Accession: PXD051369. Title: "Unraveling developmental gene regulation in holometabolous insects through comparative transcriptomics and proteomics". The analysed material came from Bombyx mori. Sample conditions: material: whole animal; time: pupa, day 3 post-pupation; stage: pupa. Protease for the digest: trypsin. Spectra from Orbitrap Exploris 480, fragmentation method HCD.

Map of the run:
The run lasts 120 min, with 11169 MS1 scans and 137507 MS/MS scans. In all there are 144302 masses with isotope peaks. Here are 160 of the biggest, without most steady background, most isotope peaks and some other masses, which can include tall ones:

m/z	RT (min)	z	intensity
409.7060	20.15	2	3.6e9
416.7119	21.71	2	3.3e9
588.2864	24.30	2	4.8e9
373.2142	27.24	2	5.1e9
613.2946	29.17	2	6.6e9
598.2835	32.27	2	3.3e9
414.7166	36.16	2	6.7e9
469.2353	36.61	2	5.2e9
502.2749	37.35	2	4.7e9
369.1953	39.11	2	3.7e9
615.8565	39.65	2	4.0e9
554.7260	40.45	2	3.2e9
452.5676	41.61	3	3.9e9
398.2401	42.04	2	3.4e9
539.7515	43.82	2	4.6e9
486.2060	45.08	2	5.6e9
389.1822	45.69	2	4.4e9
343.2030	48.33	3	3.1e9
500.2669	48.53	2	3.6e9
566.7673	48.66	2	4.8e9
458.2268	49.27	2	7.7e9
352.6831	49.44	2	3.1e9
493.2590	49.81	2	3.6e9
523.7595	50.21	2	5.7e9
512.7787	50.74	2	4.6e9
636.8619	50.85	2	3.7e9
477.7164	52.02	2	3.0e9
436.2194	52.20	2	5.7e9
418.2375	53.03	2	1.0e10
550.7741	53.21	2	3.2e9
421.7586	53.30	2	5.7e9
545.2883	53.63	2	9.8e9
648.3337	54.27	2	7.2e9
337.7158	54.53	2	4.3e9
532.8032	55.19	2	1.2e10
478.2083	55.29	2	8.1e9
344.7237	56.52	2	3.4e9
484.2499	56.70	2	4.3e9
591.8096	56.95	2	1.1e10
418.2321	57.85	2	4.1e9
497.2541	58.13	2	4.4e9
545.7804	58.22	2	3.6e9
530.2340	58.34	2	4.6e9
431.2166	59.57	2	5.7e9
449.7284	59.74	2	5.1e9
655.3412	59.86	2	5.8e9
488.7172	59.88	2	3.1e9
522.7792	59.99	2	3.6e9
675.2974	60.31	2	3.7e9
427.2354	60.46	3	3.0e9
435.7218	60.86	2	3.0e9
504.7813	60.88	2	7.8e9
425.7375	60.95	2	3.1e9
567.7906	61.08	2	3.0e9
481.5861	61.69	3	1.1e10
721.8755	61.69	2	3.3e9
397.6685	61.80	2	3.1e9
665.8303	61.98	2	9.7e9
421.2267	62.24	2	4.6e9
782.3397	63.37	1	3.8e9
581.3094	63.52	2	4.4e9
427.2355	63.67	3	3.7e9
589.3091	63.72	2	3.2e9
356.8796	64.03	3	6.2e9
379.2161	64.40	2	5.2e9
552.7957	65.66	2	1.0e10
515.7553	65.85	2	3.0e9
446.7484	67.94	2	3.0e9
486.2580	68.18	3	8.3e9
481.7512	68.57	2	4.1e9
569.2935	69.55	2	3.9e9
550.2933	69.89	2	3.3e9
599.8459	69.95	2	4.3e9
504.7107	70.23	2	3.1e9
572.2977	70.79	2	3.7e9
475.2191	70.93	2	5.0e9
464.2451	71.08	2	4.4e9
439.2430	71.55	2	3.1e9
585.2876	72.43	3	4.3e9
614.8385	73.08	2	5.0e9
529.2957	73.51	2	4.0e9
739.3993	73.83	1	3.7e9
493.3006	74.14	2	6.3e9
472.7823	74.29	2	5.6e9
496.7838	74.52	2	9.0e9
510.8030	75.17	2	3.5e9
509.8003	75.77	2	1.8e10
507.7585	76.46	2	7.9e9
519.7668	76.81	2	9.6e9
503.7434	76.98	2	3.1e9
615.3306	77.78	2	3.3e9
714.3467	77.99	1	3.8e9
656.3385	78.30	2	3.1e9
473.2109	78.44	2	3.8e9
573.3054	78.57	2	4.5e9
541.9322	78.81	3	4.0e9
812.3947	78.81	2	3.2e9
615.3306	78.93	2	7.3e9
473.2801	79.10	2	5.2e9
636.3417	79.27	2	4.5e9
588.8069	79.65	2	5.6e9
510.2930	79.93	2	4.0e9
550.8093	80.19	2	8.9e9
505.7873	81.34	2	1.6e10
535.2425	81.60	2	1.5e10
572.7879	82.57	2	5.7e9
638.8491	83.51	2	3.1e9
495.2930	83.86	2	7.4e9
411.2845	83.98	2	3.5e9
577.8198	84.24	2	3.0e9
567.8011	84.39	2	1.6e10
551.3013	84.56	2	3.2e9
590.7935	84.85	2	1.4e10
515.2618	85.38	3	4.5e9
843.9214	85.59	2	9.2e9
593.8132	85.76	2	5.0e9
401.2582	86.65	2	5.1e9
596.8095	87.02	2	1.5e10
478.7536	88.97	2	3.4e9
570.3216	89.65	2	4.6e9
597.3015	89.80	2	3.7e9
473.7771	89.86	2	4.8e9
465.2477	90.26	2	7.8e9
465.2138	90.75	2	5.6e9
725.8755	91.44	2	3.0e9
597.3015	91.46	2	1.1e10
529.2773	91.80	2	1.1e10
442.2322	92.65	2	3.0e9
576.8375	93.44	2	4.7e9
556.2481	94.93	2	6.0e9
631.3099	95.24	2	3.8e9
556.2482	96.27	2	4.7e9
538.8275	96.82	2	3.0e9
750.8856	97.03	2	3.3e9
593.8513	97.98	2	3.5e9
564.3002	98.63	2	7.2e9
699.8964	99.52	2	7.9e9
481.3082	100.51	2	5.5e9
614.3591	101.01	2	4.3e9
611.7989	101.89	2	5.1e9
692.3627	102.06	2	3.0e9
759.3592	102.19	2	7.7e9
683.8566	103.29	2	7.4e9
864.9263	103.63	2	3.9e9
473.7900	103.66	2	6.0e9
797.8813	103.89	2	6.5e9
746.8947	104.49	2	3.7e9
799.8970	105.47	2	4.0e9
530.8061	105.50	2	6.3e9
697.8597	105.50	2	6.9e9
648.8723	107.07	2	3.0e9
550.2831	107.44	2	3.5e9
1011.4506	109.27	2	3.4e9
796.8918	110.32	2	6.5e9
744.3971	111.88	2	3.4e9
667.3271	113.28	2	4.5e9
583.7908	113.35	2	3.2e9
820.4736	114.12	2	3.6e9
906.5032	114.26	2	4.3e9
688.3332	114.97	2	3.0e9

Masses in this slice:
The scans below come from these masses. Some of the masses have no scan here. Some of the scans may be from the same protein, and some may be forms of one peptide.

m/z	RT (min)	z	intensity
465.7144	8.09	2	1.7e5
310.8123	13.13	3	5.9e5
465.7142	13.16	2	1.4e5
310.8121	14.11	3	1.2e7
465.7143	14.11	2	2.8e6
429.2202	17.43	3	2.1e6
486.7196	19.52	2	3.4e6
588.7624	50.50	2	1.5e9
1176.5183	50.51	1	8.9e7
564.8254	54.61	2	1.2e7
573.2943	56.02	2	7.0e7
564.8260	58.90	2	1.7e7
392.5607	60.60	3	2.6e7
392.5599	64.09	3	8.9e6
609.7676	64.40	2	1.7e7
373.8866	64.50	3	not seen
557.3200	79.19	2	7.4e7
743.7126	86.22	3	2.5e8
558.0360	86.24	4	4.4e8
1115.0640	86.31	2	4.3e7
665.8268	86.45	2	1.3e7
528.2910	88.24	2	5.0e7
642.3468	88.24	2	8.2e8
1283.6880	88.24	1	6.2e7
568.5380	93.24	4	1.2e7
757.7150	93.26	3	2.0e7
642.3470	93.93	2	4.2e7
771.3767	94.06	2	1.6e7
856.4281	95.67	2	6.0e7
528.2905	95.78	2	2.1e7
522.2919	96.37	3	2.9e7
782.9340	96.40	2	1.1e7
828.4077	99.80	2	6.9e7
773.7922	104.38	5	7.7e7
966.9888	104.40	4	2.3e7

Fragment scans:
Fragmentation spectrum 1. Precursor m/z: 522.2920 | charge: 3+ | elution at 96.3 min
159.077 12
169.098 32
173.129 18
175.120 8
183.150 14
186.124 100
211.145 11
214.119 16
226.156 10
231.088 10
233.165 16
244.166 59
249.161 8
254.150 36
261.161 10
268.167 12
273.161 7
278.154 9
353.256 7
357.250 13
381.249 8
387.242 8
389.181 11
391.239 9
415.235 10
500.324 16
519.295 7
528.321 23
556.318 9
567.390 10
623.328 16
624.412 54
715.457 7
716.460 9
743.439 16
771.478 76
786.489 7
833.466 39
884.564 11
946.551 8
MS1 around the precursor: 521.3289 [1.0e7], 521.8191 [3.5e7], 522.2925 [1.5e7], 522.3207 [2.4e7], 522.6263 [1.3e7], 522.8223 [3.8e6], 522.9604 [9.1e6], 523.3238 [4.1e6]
Likeliest peptide: NVGYK[Carbamidomethyl]IPLTMLMK
Confidence: 70%
From: Transferrin (692564, O97158), if the peptide is right
Assigned peaks: {"278.154": "y2+", "391.239": "y3+", "623.328": "y5+", "833.466": "y7+", "946.551": "y8+", "214.119": "b2+", "415.235": "b7++", "186.124": "a2+", "519.295": "int. GYK[Carbamidomethyl]I", "556.318": "int. PLTML"}

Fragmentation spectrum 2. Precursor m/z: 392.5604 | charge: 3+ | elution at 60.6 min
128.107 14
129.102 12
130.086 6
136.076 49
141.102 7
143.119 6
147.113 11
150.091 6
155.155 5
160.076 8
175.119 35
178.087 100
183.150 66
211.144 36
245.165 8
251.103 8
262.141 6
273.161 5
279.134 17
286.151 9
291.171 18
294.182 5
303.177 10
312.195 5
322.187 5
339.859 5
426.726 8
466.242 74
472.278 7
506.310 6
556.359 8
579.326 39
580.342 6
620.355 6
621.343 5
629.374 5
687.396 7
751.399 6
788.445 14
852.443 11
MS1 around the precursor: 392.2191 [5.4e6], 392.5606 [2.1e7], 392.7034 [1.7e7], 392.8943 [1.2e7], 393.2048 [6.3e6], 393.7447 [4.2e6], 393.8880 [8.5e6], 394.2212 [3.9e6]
Likeliest peptide: IPLTMLM[Oxidation]K[Carbamidomethyl]R
Confidence: 70%
From: Transferrin (692564, O97158), if the peptide is right
Assigned peaks: {"175.119": "y1+", "620.355": "y4+", "751.399": "y5+", "852.443": "y6+", "426.726": "y6++", "211.144": "b2+", "556.359": "y4-CH4SO+", "687.396": "y5-CH4SO+", "788.445": "y6-CH4SO+", "183.150": "a2+"}

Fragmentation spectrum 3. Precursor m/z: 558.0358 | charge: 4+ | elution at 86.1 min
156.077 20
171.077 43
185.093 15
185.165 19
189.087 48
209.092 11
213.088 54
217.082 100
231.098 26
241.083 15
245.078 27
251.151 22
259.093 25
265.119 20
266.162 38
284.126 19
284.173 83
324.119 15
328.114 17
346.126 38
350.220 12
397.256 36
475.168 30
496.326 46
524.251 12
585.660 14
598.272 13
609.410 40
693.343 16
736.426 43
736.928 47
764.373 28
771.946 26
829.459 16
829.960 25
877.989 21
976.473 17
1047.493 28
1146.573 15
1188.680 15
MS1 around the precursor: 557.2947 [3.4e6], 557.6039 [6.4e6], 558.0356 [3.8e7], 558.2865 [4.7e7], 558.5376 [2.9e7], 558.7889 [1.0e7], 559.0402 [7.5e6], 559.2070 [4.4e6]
Likeliest peptide: TDEEPDAPFRYEAVIVIHK
Confidence: 99%
From: Transferrin (692564, O97158)
Assigned peaks: {"284.173": "y2+", "397.256": "y3+", "496.326": "y4+", "609.410": "y5+", "736.426": "y12++", "771.946": "y13++", "829.459": "y14++", "877.989": "y15++", "585.660": "y15+++", "217.082": "b2+", "346.126": "b3+", "475.168": "b4+", "266.162": "y2-H2O+", "328.114": "b3-H2O+", "189.087": "a2+", "185.093": "int. PD-CO", "213.088": "int. PD", "231.098": "int. EE-CO", "241.083": "int. EE-H2O", "245.078": "int. DE", "251.151": "int. IH", "259.093": "int. EE", "284.126": "int. PDA", "350.220": "int. VIH", "764.373": "int. PFRYEA", "736.928": "y12++ M+1", "829.960": "y14++ M+1"}

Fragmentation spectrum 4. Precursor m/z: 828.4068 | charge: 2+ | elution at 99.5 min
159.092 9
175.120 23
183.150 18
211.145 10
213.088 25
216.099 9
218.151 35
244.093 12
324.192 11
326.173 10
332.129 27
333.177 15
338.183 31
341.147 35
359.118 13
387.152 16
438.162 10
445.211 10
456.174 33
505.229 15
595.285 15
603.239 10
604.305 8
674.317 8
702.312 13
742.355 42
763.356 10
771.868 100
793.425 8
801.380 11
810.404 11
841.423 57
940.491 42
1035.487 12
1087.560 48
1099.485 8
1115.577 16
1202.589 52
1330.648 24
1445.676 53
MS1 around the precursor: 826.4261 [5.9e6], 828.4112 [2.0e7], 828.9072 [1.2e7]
Likeliest peptide: IPN[Deamidated]QDFVVFQEYR
Confidence: 99%
From: Transferrin (692564, O97158)
Assigned peaks: {"175.120": "y1+", "338.183": "y2+", "595.285": "y4+", "742.355": "y5+", "841.423": "y6+", "940.491": "y7+", "1087.560": "y8+", "1202.589": "y9+", "1330.648": "y10+", "1445.676": "y11+", "771.868": "y12++", "211.145": "b2+", "326.173": "b3+", "763.356": "y12-NH3++", "183.150": "a2+", "213.088": "int. PN[Deamidated]", "216.099": "int. N[Deamidated]Q-CO", "244.093": "int. N[Deamidated]Q", "341.147": "int. PN[Deamidated]Q", "359.118": "int. N[Deamidated]QD", "456.174": "int. PN[Deamidated]QD", "603.239": "int. PN[Deamidated]QDF", "702.312": "int. PN[Deamidated]QDFV"}

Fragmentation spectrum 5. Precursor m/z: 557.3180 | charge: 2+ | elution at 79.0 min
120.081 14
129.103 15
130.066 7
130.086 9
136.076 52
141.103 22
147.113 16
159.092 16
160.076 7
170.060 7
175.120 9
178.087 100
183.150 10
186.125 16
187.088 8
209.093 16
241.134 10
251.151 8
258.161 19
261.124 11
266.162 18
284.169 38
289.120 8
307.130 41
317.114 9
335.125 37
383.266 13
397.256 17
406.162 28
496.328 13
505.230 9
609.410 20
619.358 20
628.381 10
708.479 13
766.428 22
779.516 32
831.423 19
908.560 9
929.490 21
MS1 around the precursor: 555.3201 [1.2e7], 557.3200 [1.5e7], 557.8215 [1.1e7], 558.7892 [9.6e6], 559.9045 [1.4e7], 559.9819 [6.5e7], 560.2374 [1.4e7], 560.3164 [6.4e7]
Against scan 3, the neutral mass is about 1115.49 Da lighter. Recurring here: scan 3's y2+, y3+, y4+ and y5+.
Likeliest peptide: [Acetyl]-YEAVIVIHK
Confidence: 90%
From: Transferrin (692564, O97158)
Assigned peaks: {"147.113": "y1+", "284.169": "y2+", "397.256": "y3+", "496.328": "y4+", "609.410": "y5+", "708.479": "y6+", "779.516": "y7+", "908.560": "y8+", "335.125": "b2+", "406.162": "b3+", "505.230": "b4+", "129.103": "y1-H2O+", "130.086": "y1-NH3+", "266.162": "y2-H2O+", "317.114": "b2-H2O+", "178.087": "a1+", "307.130": "a2+", "251.151": "int. IH", "383.266": "int. AVIV", "136.076": "Imm-Y"}

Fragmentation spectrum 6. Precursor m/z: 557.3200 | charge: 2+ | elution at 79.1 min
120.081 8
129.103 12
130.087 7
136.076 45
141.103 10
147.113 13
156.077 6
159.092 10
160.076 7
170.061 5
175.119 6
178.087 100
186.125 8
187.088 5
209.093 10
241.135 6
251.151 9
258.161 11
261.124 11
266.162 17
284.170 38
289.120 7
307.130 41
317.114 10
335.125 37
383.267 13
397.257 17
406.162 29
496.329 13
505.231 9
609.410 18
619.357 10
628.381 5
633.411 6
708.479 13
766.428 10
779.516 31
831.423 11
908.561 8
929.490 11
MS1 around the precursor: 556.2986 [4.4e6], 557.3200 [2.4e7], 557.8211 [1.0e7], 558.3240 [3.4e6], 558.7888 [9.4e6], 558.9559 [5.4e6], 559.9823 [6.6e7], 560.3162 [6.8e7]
Same precursor as scan 5 and at about the same time. Recurring here: scan 5's y1+, y2+, y3+, y4+, y5+, y6+, y7+ and y8+.
Likeliest peptide: [Acetyl]-YEAVIVIHK
Confidence: 90%
From: Transferrin (692564, O97158)
Assigned peaks: {"147.113": "y1+", "284.170": "y2+", "397.257": "y3+", "496.329": "y4+", "609.410": "y5+", "708.479": "y6+", "779.516": "y7+", "908.561": "y8+", "335.125": "b2+", "406.162": "b3+", "505.231": "b4+", "129.103": "y1-H2O+", "130.087": "y1-NH3+", "266.162": "y2-H2O+", "317.114": "b2-H2O+", "178.087": "a1+", "307.130": "a2+", "251.151": "int. IH", "383.267": "int. AVIV", "136.076": "Imm-Y"}

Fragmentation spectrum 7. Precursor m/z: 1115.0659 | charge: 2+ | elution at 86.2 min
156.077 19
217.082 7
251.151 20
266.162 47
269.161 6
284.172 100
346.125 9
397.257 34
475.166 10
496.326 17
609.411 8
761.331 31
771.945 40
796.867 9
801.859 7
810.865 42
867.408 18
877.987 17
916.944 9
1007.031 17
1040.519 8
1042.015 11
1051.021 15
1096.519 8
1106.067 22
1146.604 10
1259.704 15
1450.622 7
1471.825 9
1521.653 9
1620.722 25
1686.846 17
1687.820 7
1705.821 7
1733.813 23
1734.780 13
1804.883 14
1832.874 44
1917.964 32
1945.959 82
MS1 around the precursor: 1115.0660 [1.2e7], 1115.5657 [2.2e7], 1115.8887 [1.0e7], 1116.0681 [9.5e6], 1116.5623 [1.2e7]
Same neutral mass as scan 3, at another charge and at about the same time. The peaks in common include that scan's b3+, b4+, y2+, y3+, y4+, y5+, y13++ and y15++.
Likeliest peptide: TDEEPDAPFRYEAVIVIHK
Confidence: 99%
From: Transferrin (692564, O97158)
Assigned peaks: {"284.172": "y2+", "397.257": "y3+", "496.326": "y4+", "609.411": "y5+", "771.945": "y13++", "877.987": "y15++", "1007.031": "y17++", "217.082": "b2+", "346.125": "b3+", "475.166": "b4+", "1450.622": "b12+", "1521.653": "b13+", "761.331": "b13++", "1620.722": "b14+", "810.865": "b14++", "1733.813": "b15+", "867.408": "b15++", "1832.874": "b16+", "916.944": "b16++", "1945.959": "b17+", "1042.015": "b18++", "266.162": "y2-H2O+", "801.859": "b14-H2O++", "1705.821": "a15+", "1804.883": "a16+", "1917.964": "a17+", "1106.067": "prec-H2O++", "251.151": "int. IH"}

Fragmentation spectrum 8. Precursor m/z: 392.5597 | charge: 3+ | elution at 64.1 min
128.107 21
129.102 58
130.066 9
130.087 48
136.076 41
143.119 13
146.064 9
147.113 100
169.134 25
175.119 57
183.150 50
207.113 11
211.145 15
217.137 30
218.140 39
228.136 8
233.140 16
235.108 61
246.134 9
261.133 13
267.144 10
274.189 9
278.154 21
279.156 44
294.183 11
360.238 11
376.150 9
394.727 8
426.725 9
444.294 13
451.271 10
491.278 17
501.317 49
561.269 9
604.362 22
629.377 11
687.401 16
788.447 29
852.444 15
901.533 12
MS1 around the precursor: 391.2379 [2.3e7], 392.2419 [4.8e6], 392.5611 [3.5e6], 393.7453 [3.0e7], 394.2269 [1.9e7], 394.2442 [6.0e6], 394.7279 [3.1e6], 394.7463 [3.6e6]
Likeliest peptide: IPLTM[Oxidation]LMK[Carbamidomethyl]R
Confidence: 75%
From: Transferrin (692564, O97158), if the peptide is right
Assigned peaks: {"175.119": "y1+", "360.238": "y2+", "491.278": "y3+", "604.362": "y4+", "852.444": "y6+", "426.725": "y6++", "211.145": "b2+", "687.401": "y5-CH4SO+", "788.447": "y6-CH4SO+", "394.727": "y6-CH4SO++", "901.533": "y7-CH4SO+", "183.150": "a2+"}

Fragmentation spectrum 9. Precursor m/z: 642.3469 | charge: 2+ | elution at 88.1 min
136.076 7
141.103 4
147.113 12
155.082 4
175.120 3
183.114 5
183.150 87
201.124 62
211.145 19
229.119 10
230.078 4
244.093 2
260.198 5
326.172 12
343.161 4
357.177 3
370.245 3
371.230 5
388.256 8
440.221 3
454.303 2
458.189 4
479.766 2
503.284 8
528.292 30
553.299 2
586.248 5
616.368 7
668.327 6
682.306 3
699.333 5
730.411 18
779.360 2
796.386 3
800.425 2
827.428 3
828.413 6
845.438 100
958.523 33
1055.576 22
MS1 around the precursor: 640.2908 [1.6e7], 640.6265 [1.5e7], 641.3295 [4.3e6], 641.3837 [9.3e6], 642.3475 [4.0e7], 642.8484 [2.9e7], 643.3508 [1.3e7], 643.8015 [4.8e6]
Likeliest peptide: DLPIDNLDQLK
Confidence: 99%
From: Transferrin (692564, O97158)
Assigned peaks: {"147.113": "y1+", "260.198": "y2+", "388.256": "y3+", "503.284": "y4+", "616.368": "y5+", "730.411": "y6+", "845.438": "y7+", "958.523": "y8+", "479.766": "y8++", "1055.576": "y9+", "528.292": "y9++", "229.119": "b2+", "326.172": "b3+", "668.327": "b6+", "370.245": "y3-H2O+", "371.230": "y3-NH3+", "827.428": "y7-H2O+", "828.413": "y7-NH3+", "201.124": "a2+", "183.150": "int. LP-CO", "211.145": "int. LP", "230.078": "int. DN", "244.093": "int. DQ", "343.161": "int. IDN", "357.177": "int. LDQ", "458.189": "int. DNLD", "553.299": "int. PIDNL"}

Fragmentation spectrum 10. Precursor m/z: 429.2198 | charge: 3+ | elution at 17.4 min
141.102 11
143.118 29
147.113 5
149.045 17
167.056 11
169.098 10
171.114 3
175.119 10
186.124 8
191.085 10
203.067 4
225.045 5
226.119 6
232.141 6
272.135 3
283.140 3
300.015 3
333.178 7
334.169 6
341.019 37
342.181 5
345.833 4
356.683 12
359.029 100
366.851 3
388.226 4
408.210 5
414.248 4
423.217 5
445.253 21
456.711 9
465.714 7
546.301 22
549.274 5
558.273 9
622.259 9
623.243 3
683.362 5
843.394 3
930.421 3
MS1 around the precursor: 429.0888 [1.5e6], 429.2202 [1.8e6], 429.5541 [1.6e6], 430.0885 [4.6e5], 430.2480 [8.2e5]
Likeliest peptide: GLK[Carbamidomethyl]SC[Carbamidomethyl]HTGVNR
Confidence: 90%
From: Transferrin (692564, O97158)
Assigned peaks: {"175.119": "y1+", "388.226": "y3+", "445.253": "y4+", "546.301": "y5+", "683.362": "y6+", "342.181": "y6++", "843.394": "y7+", "930.421": "y8+", "465.714": "y8++", "558.273": "y9++", "171.114": "b2+", "272.135": "y2-NH3+", "333.178": "y6-H2O++", "456.711": "y8-H2O++", "549.274": "y9-H2O++", "143.118": "a2+", "423.217": "prec-H2O+++"}

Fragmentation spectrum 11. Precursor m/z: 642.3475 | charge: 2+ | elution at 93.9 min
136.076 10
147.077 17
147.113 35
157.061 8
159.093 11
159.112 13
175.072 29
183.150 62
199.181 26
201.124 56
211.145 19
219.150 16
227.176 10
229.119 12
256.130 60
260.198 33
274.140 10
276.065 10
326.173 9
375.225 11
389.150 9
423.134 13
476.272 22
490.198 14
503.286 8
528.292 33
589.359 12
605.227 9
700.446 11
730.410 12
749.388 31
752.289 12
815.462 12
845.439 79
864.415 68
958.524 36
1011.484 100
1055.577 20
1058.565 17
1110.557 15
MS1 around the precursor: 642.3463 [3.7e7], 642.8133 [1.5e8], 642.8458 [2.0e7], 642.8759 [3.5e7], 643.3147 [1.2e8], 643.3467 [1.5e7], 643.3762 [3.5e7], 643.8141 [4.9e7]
Same precursor as scan 9, but 6 min later. Recurring here: scan 9's y1+, y2+, y4+, y6+, y7+, y8+, y9+ and y9++.
Likeliest peptide: DLPIDNLDQLK
Confidence: 99%
From: Transferrin (692564, O97158)
Assigned peaks: {"147.113": "y1+", "260.198": "y2+", "503.286": "y4+", "730.410": "y6+", "845.439": "y7+", "958.524": "y8+", "1055.577": "y9+", "528.292": "y9++", "229.119": "b2+", "326.173": "b3+", "201.124": "a2+"}
Further peaks fit a co-eluting peptide: SSVFDC[Carbamidomethyl]LTDIK/2 at m/z 642.81, with b2+ 175.072, b3+ 274.140, y3+ 375.225, y4+ 476.272, y5+ 589.359, y6+ 749.388, y7+ 864.415, y8+ 1011.484, y9+ 1110.557

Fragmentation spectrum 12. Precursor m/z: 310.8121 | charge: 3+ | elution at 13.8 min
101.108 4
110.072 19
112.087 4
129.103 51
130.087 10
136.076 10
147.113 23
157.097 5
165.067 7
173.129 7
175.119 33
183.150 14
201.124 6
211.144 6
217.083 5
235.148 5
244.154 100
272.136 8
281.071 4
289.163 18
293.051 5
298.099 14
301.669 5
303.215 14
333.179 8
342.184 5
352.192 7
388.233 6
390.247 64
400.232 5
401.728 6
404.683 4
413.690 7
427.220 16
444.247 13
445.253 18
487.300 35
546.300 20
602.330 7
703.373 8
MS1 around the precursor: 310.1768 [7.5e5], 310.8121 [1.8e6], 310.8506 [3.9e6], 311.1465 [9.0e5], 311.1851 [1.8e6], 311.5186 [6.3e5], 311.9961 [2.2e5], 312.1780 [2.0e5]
Compared with scan 10, this peptide measures about 355.22 Da lighter. The peaks in common include that scan's y1+, y3+, y4+, y5+ and y6++.
Likeliest peptide: SC[Carbamidomethyl]HTGVNR
Confidence: 99%
From: Transferrin (692564, O97158)
Assigned peaks: {"175.119": "y1+", "289.163": "y2+", "388.233": "y3+", "445.253": "y4+", "546.300": "y5+", "342.184": "y6++", "272.136": "y2-NH3+", "333.179": "y6-H2O++", "413.690": "y7-NH3++", "110.072": "Imm-H", "112.087": "Imm-R-NH3"}
Further peaks fit a co-eluting peptide: KVTDPSKR/3 at m/z 310.85, with y2+ 303.215, y3+ 390.247, b4+ 444.247, y4+ 487.300, y5+ 602.330, y6+ 703.373

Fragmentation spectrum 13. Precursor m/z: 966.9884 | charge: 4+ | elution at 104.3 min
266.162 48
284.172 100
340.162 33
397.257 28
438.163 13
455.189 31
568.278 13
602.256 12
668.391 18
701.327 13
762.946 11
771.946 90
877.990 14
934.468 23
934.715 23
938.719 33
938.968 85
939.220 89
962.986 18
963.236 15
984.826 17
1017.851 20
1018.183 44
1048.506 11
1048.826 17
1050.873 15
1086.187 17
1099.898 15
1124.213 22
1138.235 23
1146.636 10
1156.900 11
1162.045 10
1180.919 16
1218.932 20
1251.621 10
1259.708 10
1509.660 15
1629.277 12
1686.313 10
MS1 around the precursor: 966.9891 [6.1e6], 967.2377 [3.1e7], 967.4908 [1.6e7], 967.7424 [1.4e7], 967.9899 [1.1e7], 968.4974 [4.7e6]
Relative to scan 7, the neutral mass is about 1635.81 Da heavier. Shared peaks include that scan's y2+, y3+, y13++ and y15++.
Likeliest peptide: IPNQDFVVFQEYRTDEEPDAPFRYEAVIVIHK
Confidence: 90%
From: Transferrin (692564, O97158)
Assigned peaks: {"284.172": "y2+", "397.257": "y3+", "771.946": "y13++", "877.990": "y15++", "984.826": "y24+++", "1017.851": "y25+++", "1050.873": "y26+++", "1099.898": "y27+++", "1138.235": "y28+++", "1180.919": "y29+++", "1218.932": "y30+++", "938.719": "y31++++", "568.278": "b5+", "1162.045": "b19++", "1086.187": "b27+++", "1156.900": "b29+++", "266.162": "y2-H2O+", "762.946": "y13-H2O++", "340.162": "int. PNQ", "455.189": "int. PNQD", "602.256": "int. PNQDF", "701.327": "int. PNQDFV", "938.968": "y31++++ M+1", "939.220": "y31++++ M+2", "1018.183": "y25+++ M+1"}

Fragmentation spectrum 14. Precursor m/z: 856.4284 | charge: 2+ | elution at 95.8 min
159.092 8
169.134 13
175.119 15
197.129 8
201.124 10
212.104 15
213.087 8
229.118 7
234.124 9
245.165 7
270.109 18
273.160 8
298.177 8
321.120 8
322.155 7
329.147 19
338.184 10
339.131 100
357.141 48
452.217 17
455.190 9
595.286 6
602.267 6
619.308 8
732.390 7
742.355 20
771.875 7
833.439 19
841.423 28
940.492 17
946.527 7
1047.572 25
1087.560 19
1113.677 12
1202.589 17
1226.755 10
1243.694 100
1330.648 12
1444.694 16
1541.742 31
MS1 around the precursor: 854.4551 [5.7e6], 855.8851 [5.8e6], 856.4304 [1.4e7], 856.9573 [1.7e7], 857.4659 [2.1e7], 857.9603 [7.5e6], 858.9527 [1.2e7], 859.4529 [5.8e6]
Relative to scan 4, this peptide measures about 56.04 Da heavier. Shared peaks include that scan's y2+, y4+, y5+, y6+, y7+, y8+, y9+ and y10+.
Likeliest peptide: [Carbamidomethyl]-IPNQDFVVFQEYR
Confidence: 85%
From: Transferrin (692564, O97158)
Assigned peaks: {"175.119": "y1+", "338.184": "y2+", "595.286": "y4+", "742.355": "y5+", "841.423": "y6+", "940.492": "y7+", "1087.560": "y8+", "1202.589": "y9+", "1330.648": "y10+", "1444.694": "y11+", "1541.742": "y12+", "455.190": "int. PNQD"}

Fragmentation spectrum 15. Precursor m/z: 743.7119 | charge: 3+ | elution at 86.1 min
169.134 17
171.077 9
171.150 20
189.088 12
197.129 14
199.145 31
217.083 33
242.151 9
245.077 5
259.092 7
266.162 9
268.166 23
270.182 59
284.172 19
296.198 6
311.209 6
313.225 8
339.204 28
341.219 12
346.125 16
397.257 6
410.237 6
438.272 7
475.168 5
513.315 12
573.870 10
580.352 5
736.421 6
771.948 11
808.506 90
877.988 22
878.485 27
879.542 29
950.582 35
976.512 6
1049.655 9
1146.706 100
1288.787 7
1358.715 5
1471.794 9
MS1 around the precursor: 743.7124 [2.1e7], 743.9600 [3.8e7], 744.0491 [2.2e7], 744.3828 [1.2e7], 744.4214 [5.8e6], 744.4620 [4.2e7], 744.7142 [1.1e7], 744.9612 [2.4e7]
The same neutral mass as scan 3, at another charge and at about the same time. Shared peaks include that scan's b2+, b3+, b4+, y2+, y3+, y12++, y13++ and y15++.
Likeliest peptide: TDEEPDAPFRYEAVIVIHK
Confidence: 90%
From: Transferrin (692564, O97158)
Assigned peaks: {"284.172": "y2+", "397.257": "y3+", "736.421": "y12++", "771.948": "y13++", "877.988": "y15++", "217.083": "b2+", "346.125": "b3+", "475.168": "b4+", "266.162": "y2-H2O+", "189.088": "a2+", "878.485": "y15++ M+1"}
Further peaks fit a co-eluting peptide: VVAAPVAAPVVPVAAR/2 at m/z 743.96, with b2+ 199.145, b3+ 270.182, b4+ 341.219, b5+ 438.272, y5+ 513.315, y8+ 808.506, y9+ 879.542, y10+ 950.582, y11+ 1049.655, y12+ 1146.706

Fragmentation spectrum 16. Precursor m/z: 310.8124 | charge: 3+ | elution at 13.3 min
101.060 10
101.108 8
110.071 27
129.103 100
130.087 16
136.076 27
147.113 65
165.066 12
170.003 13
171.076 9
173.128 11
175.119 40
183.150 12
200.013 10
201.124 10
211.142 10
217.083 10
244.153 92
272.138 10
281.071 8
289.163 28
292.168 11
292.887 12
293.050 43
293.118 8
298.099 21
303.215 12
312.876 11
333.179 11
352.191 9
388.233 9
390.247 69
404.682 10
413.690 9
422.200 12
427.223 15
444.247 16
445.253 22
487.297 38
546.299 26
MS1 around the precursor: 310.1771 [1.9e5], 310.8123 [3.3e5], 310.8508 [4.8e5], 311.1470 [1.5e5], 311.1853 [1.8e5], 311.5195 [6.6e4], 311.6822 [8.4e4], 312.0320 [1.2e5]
The same precursor as scan 12. Recurring here: scan 12's y1+, y2+, y3+, y4+ and y5+.
Likeliest peptide: SC[Carbamidomethyl]HTGVNR
Confidence: 99%
From: Transferrin (692564, O97158)
Assigned peaks: {"175.119": "y1+", "289.163": "y2+", "388.233": "y3+", "445.253": "y4+", "546.299": "y5+", "422.200": "y7++", "272.138": "y2-NH3+", "333.179": "y6-H2O++", "413.690": "y7-NH3++", "110.071": "Imm-H"}

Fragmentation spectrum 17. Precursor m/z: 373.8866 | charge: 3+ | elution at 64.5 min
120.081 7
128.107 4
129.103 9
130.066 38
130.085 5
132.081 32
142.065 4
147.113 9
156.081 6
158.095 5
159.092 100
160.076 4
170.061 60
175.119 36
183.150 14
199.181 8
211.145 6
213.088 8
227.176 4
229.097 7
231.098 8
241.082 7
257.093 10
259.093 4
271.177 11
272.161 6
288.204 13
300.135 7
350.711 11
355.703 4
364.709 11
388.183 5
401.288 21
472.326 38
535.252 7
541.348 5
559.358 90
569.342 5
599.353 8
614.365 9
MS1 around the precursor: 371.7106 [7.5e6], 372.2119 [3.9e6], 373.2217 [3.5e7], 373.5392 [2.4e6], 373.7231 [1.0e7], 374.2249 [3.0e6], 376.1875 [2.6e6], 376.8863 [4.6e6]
Likeliest peptide: none found

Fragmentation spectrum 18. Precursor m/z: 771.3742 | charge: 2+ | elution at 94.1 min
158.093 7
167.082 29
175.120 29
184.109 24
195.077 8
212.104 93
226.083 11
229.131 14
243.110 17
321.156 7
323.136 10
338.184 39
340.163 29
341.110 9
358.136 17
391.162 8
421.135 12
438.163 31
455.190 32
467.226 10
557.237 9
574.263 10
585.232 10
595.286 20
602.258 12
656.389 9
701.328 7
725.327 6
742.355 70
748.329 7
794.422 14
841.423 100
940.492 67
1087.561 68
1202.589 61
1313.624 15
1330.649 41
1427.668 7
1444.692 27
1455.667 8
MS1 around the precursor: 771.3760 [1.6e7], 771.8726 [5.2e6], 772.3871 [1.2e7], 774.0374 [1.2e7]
Compared with scan 14, this peptide measures about 170.11 Da lighter. Recurring here: that scan's y4+, y5+, y6+, y7+, y8+, y9+, y10+ and y11+.
Likeliest peptide: PNQDFVVFQEYR
Confidence: 99%
From: Transferrin (692564, O97158)
Assigned peaks: {"175.120": "y1+", "338.184": "y2+", "467.226": "y3+", "595.286": "y4+", "742.355": "y5+", "841.423": "y6+", "940.492": "y7+", "1087.561": "y8+", "1202.589": "y9+", "1330.649": "y10+", "1444.692": "y11+", "212.104": "b2+", "340.163": "b3+", "455.190": "b4+", "602.258": "b5+", "701.328": "b6+", "158.093": "y1-NH3+", "321.156": "y2-NH3+", "725.327": "y5-NH3+", "1313.624": "y10-NH3+", "1427.668": "y11-NH3+", "195.077": "b2-NH3+", "323.136": "b3-NH3+", "438.163": "b4-NH3+", "585.232": "b5-NH3+", "184.109": "a2+", "574.263": "a5+", "243.110": "int. NQ", "358.136": "int. NQD", "391.162": "int. QDF"}

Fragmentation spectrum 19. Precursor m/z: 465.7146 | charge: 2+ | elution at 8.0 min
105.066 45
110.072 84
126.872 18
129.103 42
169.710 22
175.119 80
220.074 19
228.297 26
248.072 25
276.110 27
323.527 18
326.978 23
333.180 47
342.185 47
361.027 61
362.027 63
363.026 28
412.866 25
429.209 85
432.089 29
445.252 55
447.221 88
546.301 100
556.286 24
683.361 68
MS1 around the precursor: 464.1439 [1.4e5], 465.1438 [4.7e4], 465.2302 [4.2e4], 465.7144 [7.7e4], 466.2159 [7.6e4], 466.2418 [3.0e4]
The same neutral mass as scan 12, in a different charge state, but 6 min earlier. Shared peaks include scan 12's y1+, y4+, y5+ and y6++.
Likeliest peptide: SC[Carbamidomethyl]HTGVNR
Confidence: 98%
From: Transferrin (692564, O97158)
Assigned peaks: {"175.119": "y1+", "445.252": "y4+", "546.301": "y5+", "683.361": "y6+", "342.185": "y6++", "248.072": "b2+", "333.180": "y6-H2O++", "220.074": "a2+", "110.072": "Imm-H"}

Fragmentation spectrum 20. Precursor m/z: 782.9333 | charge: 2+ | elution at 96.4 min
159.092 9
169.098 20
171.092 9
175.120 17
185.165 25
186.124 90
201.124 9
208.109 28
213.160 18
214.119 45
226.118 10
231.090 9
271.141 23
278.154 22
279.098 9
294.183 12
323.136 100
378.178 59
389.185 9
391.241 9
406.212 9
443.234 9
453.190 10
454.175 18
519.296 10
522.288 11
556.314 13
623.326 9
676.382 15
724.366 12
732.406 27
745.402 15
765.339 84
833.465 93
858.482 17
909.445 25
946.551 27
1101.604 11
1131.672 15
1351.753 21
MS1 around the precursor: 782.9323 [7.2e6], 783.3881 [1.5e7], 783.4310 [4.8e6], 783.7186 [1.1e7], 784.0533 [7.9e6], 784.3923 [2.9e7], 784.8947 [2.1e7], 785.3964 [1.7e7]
Likeliest peptide: NVGYK[Carbamidomethyl]IPLTMLMK
Confidence: 90%
From: Transferrin (692564, O97158)
Assigned peaks: {"278.154": "y2+", "391.241": "y3+", "623.326": "y5+", "833.465": "y7+", "946.551": "y8+", "1131.672": "y9+", "1351.753": "y11+", "676.382": "y11++", "214.119": "b2+", "271.141": "b3+", "732.406": "b6+", "186.124": "a2+", "406.212": "int. GYK[Carbamidomethyl]", "443.234": "int. PLTM", "519.296": "int. GYK[Carbamidomethyl]I", "556.314": "int. PLTML"}

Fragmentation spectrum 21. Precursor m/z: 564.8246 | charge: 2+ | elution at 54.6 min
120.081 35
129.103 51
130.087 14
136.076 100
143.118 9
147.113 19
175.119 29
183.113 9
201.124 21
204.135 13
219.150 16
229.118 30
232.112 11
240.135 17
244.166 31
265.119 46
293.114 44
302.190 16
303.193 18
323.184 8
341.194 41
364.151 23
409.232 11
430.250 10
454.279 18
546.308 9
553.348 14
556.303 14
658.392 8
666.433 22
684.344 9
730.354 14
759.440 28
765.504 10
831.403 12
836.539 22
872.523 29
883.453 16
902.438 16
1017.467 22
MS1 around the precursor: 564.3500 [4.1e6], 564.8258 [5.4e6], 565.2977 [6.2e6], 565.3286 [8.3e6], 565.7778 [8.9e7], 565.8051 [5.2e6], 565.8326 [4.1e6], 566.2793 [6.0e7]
Likeliest peptide: YEAVIVIH[Carbamidomethyl]K
Confidence: 75%
From: Transferrin (692564, O97158), if the peptide is right
Assigned peaks: {"147.113": "y1+", "341.194": "y2+", "454.279": "y3+", "553.348": "y4+", "666.433": "y5+", "765.504": "y6+", "836.539": "y7+", "293.114": "b2+", "364.151": "b3+", "129.103": "y1-H2O+", "130.087": "y1-NH3+", "323.184": "y2-H2O+", "265.119": "a2+", "136.076": "Imm-Y"}

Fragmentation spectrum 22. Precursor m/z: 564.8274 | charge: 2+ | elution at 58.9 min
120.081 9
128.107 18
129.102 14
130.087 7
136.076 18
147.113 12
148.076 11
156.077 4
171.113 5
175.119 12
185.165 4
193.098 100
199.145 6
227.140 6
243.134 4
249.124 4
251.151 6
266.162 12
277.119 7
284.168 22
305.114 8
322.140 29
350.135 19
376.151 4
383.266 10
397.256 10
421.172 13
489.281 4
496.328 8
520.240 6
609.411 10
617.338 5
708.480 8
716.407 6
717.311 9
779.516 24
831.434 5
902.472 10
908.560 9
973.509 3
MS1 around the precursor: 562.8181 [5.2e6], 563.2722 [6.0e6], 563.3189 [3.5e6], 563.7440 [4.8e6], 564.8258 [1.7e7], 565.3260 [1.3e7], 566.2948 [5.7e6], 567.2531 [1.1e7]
Relative to scan 6, the neutral mass is about 15.01 Da heavier. Shared peaks include scan 6's y1+, y3+, y4+, y5+, y6+, y7+ and y8+. Moved by the same mass: that scan's b2+ to 350.135, b3+ to 421.172, b4+ to 520.240.
Likeliest peptide: [Carbamidomethyl]-YEAVIVIHK
Confidence: 90%
From: Transferrin (692564, O97158)
Assigned peaks: {"147.113": "y1+", "397.256": "y3+", "496.328": "y4+", "609.411": "y5+", "708.480": "y6+", "779.516": "y7+", "908.560": "y8+", "350.135": "b2+", "421.172": "b3+", "520.240": "b4+", "129.102": "y1-H2O+", "130.087": "y1-NH3+", "266.162": "y2-H2O+", "193.098": "a1+", "322.140": "a2+", "171.113": "int. AV", "251.151": "int. IH", "383.266": "int. AVIV", "136.076": "Imm-Y"}

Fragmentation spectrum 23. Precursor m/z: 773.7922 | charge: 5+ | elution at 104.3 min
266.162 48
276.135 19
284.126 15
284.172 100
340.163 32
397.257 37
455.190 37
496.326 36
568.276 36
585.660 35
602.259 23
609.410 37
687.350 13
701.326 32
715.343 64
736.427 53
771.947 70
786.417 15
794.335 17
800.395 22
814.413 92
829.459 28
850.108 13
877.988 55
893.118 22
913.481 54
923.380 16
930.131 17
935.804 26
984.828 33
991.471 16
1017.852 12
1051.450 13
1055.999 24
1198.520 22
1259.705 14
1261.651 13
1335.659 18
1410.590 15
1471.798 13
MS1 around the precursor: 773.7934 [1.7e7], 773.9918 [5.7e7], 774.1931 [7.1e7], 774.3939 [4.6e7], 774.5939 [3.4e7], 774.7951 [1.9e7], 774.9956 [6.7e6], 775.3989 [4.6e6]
Same neutral mass as scan 13, at another charge and at about the same time. The peaks in common include that scan's b5+, y2+, y3+, y13++, y15++, y24+++ and y25+++.
Likeliest peptide: IPNQDFVVFQEYRTDEEPDAPFRYEAVIVIHK
Confidence: 98%
From: Transferrin (692564, O97158)
Assigned peaks: {"284.172": "y2+", "397.257": "y3+", "496.326": "y4+", "609.410": "y5+", "736.427": "y12++", "771.947": "y13++", "829.459": "y14++", "877.988": "y15++", "585.660": "y15+++", "850.108": "y21+++", "893.118": "y22+++", "935.804": "y23+++", "984.828": "y24+++", "1017.852": "y25+++", "568.276": "b5+", "715.343": "b6+", "814.413": "b7+", "913.481": "b8+", "991.471": "b16++", "1055.999": "b17++", "266.162": "y2-H2O+", "687.350": "a6+", "786.417": "a7+", "276.135": "int. FQ", "284.126": "int. PDA", "340.163": "int. PNQ", "455.190": "int. PNQD", "602.259": "int. PNQDF", "701.326": "int. PNQDFV"}

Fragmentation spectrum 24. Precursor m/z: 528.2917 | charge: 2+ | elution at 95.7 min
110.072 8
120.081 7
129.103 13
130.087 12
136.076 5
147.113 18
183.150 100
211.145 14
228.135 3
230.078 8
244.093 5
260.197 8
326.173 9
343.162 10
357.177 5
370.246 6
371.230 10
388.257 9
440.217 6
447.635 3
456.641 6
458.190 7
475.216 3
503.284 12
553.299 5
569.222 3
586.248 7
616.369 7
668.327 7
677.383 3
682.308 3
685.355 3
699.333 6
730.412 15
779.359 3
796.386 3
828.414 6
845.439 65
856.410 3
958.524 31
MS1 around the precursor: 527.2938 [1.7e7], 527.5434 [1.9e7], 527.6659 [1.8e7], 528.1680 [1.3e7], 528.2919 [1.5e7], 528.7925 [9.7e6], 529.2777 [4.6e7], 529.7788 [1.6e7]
Against scan 9, the neutral mass is about 228.11 Da lighter. Recurring here: scan 9's y1+, y2+, y3+, y4+, y5+, y6+, y7+ and y8+. Moved by the same mass: scan 9's b6+ to 440.217 (b4+ here).
Likeliest peptide: PIDNLDQLK
Confidence: 99%
From: Transferrin (692564, O97158)
Assigned peaks: {"147.113": "y1+", "260.197": "y2+", "388.257": "y3+", "503.284": "y4+", "616.369": "y5+", "730.412": "y6+", "845.439": "y7+", "958.524": "y8+", "211.145": "b2+", "326.173": "b3+", "440.217": "b4+", "553.299": "b5+", "668.327": "b6+", "796.386": "b7+", "129.103": "y1-H2O+", "130.087": "y1-NH3+", "370.246": "y3-H2O+", "371.230": "y3-NH3+", "828.414": "y7-NH3+", "779.359": "b7-NH3+", "183.150": "a2+", "228.135": "int. NL", "230.078": "int. DN", "244.093": "int. DQ", "343.162": "int. IDN", "357.177": "int. LDQ", "458.190": "int. DNLD"}

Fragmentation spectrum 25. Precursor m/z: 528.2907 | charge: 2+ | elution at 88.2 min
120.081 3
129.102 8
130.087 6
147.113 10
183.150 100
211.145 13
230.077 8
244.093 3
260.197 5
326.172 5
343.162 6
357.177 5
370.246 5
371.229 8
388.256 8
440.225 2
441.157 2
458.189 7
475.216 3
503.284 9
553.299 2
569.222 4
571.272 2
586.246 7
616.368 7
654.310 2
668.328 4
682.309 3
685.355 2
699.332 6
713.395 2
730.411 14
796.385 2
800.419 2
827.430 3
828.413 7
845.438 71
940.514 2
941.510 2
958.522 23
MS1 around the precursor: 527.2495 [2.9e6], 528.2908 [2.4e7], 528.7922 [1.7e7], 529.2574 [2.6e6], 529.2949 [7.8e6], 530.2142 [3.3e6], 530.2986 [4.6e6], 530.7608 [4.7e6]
The same precursor as scan 24, but 8 min earlier. Shared peaks include scan 24's y1+, y2+, y3+, y4+, y5+, y6+, y7+ and y8+.
Likeliest peptide: PIDNLDQLK
Confidence: 99%
From: Transferrin (692564, O97158)
Assigned peaks: {"147.113": "y1+", "260.197": "y2+", "388.256": "y3+", "503.284": "y4+", "616.368": "y5+", "730.411": "y6+", "845.438": "y7+", "958.522": "y8+", "211.145": "b2+", "326.172": "b3+", "553.299": "b5+", "668.328": "b6+", "796.385": "b7+", "129.102": "y1-H2O+", "130.087": "y1-NH3+", "370.246": "y3-H2O+", "371.229": "y3-NH3+", "827.430": "y7-H2O+", "828.413": "y7-NH3+", "940.514": "y8-H2O+", "183.150": "a2+", "230.077": "int. DN", "244.093": "int. DQ", "343.162": "int. IDN", "357.177": "int. LDQ", "458.189": "int. DNLD"}

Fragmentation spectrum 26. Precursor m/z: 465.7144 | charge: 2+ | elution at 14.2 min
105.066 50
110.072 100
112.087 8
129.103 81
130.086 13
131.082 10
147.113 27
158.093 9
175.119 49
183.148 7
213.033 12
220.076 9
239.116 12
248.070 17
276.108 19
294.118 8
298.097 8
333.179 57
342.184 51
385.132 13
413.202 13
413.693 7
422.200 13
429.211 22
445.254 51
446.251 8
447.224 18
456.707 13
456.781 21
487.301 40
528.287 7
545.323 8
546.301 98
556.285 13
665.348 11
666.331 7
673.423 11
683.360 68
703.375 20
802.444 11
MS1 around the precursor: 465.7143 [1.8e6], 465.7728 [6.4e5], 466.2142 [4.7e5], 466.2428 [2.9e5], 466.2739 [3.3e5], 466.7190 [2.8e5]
The same neutral mass as scan 12, in a different charge state and at about the same time. Shared peaks include that scan's y1+, y4+, y5+ and y6++.
Likeliest peptide: SC[Carbamidomethyl]HTGVNR
Confidence: 99%
From: Transferrin (692564, O97158)
Assigned peaks: {"175.119": "y1+", "445.254": "y4+", "546.301": "y5+", "683.360": "y6+", "342.184": "y6++", "422.200": "y7++", "248.070": "b2+", "385.132": "b3+", "158.093": "y1-NH3+", "528.287": "y5-H2O+", "665.348": "y6-H2O+", "666.331": "y6-NH3+", "333.179": "y6-H2O++", "220.076": "a2+", "456.707": "prec-H2O++", "239.116": "int. HT", "298.097": "int. C[Carbamidomethyl]H", "110.072": "Imm-H", "112.087": "Imm-R-NH3"}

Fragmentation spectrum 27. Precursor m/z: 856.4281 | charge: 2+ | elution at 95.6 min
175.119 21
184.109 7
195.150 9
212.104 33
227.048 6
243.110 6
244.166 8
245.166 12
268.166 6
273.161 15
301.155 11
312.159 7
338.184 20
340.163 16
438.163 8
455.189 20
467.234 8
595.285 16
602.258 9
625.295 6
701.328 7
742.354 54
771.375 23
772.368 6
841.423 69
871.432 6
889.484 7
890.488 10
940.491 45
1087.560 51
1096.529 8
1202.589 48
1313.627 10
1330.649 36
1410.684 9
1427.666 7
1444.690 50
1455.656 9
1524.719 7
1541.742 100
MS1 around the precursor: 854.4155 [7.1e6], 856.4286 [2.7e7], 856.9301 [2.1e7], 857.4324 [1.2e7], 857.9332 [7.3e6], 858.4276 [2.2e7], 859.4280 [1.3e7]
The same precursor as scan 14 and at about the same time. Recurring here: that scan's y5+, y6+, y7+, y8+, y9+, y10+, y11+ and y12+.
Likeliest peptide: [Carbamidomethyl]-IPNQDFVVFQEYR
Confidence: 80%
From: Transferrin (692564, O97158), if the peptide is right
Assigned peaks: {"175.119": "y1+", "338.184": "y2+", "595.285": "y4+", "742.354": "y5+", "841.423": "y6+", "940.491": "y7+", "1087.560": "y8+", "1202.589": "y9+", "1330.649": "y10+", "1444.690": "y11+", "1541.742": "y12+", "771.375": "y12++", "268.166": "b2+", "625.295": "b5+", "772.368": "b6+", "871.432": "b7+", "1313.627": "y10-NH3+", "1427.666": "y11-NH3+", "1524.719": "y12-NH3+", "184.109": "int. PN-CO", "212.104": "int. PN", "243.110": "int. NQ", "340.163": "int. PNQ", "455.189": "int. PNQD", "602.258": "int. PNQDF", "701.328": "int. PNQDFV"}

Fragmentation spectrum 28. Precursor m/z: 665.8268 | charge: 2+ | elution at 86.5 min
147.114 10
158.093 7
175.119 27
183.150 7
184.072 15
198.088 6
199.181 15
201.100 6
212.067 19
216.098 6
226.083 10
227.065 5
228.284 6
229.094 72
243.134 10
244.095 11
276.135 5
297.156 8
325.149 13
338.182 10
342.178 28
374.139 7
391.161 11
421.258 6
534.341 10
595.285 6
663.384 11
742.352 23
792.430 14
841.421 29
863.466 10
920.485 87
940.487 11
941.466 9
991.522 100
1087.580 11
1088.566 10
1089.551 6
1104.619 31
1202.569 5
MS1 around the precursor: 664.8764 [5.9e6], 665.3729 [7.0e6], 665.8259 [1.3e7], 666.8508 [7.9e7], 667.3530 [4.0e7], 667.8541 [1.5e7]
Relative to scan 18, the neutral mass is about 211.09 Da lighter. The peaks in common include that scan's y1+, y2+, y4+, y5+, y6+ and y7+. Moved by the same mass: that scan's b4+ to 244.095 (b2+ here), b5+ to 391.161 (b3+ here).
Likeliest peptide: QDFVVFQEYR
Confidence: 99%
From: Transferrin (692564, O97158)
Assigned peaks: {"175.119": "y1+", "338.182": "y2+", "595.285": "y4+", "742.352": "y5+", "841.421": "y6+", "940.487": "y7+", "244.095": "b2+", "391.161": "b3+", "158.093": "y1-NH3+", "226.083": "b2-H2O+", "227.065": "b2-NH3+", "374.139": "b3-NH3+", "216.098": "a2+"}

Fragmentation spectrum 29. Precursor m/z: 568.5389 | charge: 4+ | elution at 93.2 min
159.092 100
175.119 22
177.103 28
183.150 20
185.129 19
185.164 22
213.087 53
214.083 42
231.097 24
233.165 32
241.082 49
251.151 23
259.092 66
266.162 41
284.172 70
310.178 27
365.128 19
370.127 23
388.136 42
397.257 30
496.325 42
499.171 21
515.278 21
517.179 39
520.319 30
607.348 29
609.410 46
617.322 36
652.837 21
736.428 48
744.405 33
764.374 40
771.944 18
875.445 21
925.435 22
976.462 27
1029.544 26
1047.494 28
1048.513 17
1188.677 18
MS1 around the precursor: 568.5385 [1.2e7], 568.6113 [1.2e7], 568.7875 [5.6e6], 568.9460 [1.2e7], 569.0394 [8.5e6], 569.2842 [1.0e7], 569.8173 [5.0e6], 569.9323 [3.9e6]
Relative to scan 7, the neutral mass is about 42.01 Da heavier. The peaks in common include that scan's y2+, y3+, y4+, y5+ and y13++. Shifted by that mass: scan 7's b2+ to 259.092, b3+ to 388.136, b4+ to 517.179.
Likeliest peptide: [Acetyl]-TDEEPDAPFRYEAVIVIHK
Confidence: 85%
From: Transferrin (692564, O97158)
Assigned peaks: {"284.172": "y2+", "397.257": "y3+", "496.325": "y4+", "609.410": "y5+", "736.428": "y12++", "771.944": "y13++", "259.092": "b2+", "388.136": "b3+", "517.179": "b4+", "266.162": "y2-H2O+", "241.082": "b2-H2O+", "370.127": "b3-H2O+", "499.171": "b4-H2O+", "231.097": "a2+", "764.374": "int. PFRYEA"}

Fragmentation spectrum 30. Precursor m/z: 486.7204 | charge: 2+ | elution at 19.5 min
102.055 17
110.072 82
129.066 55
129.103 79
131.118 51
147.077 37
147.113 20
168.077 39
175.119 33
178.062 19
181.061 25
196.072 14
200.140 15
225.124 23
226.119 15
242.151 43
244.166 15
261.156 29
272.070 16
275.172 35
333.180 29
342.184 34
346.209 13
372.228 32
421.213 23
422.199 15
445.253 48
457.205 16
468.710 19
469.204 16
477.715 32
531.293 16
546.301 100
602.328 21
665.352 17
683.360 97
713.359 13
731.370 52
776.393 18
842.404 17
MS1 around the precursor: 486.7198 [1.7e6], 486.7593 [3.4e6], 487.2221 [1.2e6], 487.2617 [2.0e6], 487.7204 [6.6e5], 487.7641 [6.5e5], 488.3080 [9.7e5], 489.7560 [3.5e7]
Relative to scan 16, this peptide measures about 42.01 Da heavier. The peaks in common include scan 16's y1+, y4+, y5+ and y7++.
Likeliest peptide: [Acetyl]-SC[Carbamidomethyl]HTGVNR
Confidence: 90%
From: Transferrin (692564, O97158)
Assigned peaks: {"175.119": "y1+", "445.253": "y4+", "546.301": "y5+", "683.360": "y6+", "342.184": "y6++", "422.199": "y7++", "665.352": "y6-H2O+", "333.180": "y6-H2O++", "272.070": "b2-H2O+", "102.055": "a1+", "477.715": "prec-H2O++", "110.072": "Imm-H"}

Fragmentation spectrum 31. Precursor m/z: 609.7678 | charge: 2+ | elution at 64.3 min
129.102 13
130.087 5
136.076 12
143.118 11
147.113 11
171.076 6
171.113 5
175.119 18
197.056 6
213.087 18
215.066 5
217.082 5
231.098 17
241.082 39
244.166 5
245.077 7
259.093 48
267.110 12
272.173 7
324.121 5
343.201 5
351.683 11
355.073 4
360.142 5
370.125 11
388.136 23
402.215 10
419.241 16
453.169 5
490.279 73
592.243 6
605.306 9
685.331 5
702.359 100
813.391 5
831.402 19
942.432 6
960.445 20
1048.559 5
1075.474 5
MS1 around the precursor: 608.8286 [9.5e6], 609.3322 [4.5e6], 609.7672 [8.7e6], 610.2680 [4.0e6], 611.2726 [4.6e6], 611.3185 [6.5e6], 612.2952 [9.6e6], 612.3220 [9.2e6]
Likeliest peptide: [Acetyl]-TDEEPDAPFR
Confidence: 85%
From: Transferrin (692564, O97158)
Assigned peaks: {"175.119": "y1+", "419.241": "y3+", "490.279": "y4+", "605.306": "y5+", "702.359": "y6+", "351.683": "y6++", "831.402": "y7+", "960.445": "y8+", "1075.474": "y9+", "259.093": "b2+", "388.136": "b3+", "402.215": "y3-NH3+", "685.331": "y6-NH3+", "813.391": "y7-H2O+", "942.432": "y8-H2O+", "241.082": "b2-H2O+", "370.125": "b3-H2O+", "231.098": "a2+", "360.142": "a3+", "213.087": "int. PD", "217.082": "int. DE-CO", "245.077": "int. DE"}

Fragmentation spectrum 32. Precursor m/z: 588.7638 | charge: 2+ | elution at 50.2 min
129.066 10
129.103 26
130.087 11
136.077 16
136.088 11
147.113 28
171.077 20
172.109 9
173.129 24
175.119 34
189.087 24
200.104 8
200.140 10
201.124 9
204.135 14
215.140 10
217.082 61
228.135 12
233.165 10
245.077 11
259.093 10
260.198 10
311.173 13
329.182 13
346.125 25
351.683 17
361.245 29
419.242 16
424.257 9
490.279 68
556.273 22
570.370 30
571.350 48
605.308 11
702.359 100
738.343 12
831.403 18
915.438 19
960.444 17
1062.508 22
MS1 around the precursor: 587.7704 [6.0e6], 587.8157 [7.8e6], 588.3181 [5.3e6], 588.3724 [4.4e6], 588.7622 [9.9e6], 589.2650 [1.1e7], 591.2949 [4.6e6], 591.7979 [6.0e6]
Relative to scan 31, the neutral mass is about 42.01 Da lighter. Shared peaks include that scan's y1+, y3+, y4+, y5+, y6+, y6++, y7+ and y8+. Moved by the same mass: that scan's b2+ to 217.082, b3+ to 346.125.
Likeliest peptide: TDEEPDAPFR
Confidence: 99%
From: Transferrin (692564, O97158)
Assigned peaks: {"175.119": "y1+", "419.242": "y3+", "490.279": "y4+", "605.308": "y5+", "702.359": "y6+", "351.683": "y6++", "831.403": "y7+", "960.444": "y8+", "217.082": "b2+", "346.125": "b3+", "189.087": "a2+", "245.077": "int. DE", "259.093": "int. EE"}

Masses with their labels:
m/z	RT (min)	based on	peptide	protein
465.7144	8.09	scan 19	SC[Carbamidomethyl]HTGVNR	Transferrin (O97158)
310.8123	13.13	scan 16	SC[Carbamidomethyl]HTGVNR	Transferrin (O97158)
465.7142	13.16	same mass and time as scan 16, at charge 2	SC[Carbamidomethyl]HTGVNR	Transferrin (O97158)
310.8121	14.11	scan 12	SC[Carbamidomethyl]HTGVNR	Transferrin (O97158)
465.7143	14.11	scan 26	SC[Carbamidomethyl]HTGVNR	Transferrin (O97158)
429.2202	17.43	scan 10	GLK[Carbamidomethyl]SC[Carbamidomethyl]HTGVNR	Transferrin (O97158)
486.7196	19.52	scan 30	[Acetyl]-SC[Carbamidomethyl]HTGVNR	Transferrin (O97158)
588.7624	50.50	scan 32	TDEEPDAPFR	Transferrin (O97158)
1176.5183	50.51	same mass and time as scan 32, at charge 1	TDEEPDAPFR	Transferrin (O97158)
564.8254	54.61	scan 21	YEAVIVIH[Carbamidomethyl]K (uncertain)	Transferrin (O97158), if the peptide is right
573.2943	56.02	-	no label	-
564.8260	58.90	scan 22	[Carbamidomethyl]-YEAVIVIHK	Transferrin (O97158)
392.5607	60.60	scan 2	IPLTMLM[Oxidation]K[Carbamidomethyl]R (uncertain)	Transferrin (O97158), if the peptide is right
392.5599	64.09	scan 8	IPLTM[Oxidation]LMK[Carbamidomethyl]R (uncertain)	Transferrin (O97158), if the peptide is right
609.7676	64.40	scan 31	[Acetyl]-TDEEPDAPFR	Transferrin (O97158)
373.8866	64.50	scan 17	no label	-
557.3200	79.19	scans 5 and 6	[Acetyl]-YEAVIVIHK	Transferrin (O97158)
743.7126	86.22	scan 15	TDEEPDAPFRYEAVIVIHK	Transferrin (O97158)
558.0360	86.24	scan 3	TDEEPDAPFRYEAVIVIHK	Transferrin (O97158)
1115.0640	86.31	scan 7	TDEEPDAPFRYEAVIVIHK	Transferrin (O97158)
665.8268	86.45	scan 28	QDFVVFQEYR	Transferrin (O97158)
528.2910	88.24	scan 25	PIDNLDQLK	Transferrin (O97158)
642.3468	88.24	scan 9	DLPIDNLDQLK	Transferrin (O97158)
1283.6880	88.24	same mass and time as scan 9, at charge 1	DLPIDNLDQLK	Transferrin (O97158)
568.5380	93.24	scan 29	[Acetyl]-TDEEPDAPFRYEAVIVIHK	Transferrin (O97158)
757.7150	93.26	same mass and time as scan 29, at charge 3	[Acetyl]-TDEEPDAPFRYEAVIVIHK	Transferrin (O97158)
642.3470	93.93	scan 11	DLPIDNLDQLK	Transferrin (O97158)
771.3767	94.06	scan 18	PNQDFVVFQEYR	Transferrin (O97158)
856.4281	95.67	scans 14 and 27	[Carbamidomethyl]-IPNQDFVVFQEYR	Transferrin (O97158)
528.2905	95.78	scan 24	PIDNLDQLK	Transferrin (O97158)
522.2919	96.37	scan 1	NVGYK[Carbamidomethyl]IPLTMLMK (uncertain)	Transferrin (O97158), if the peptide is right
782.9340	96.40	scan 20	NVGYK[Carbamidomethyl]IPLTMLMK	Transferrin (O97158)
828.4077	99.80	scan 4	IPN[Deamidated]QDFVVFQEYR	Transferrin (O97158)
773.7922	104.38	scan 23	IPNQDFVVFQEYRTDEEPDAPFRYEAVIVIHK	Transferrin (O97158)
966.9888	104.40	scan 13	IPNQDFVVFQEYRTDEEPDAPFRYEAVIVIHK	Transferrin (O97158)

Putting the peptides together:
- Scans 3, 4, 5, 6, 7, 9, 10, 11, 12, 13, 14, 15, 16, 18, 19, 20, 22, 23, 24, 25, 26, 28, 29, 30, 31 and 32: 12 peptides of Transferrin (692564, O97158). These scans cover residues 85-151 of its 681 residues. Scans 1, 2, 8, 21 and 27 may belong here too.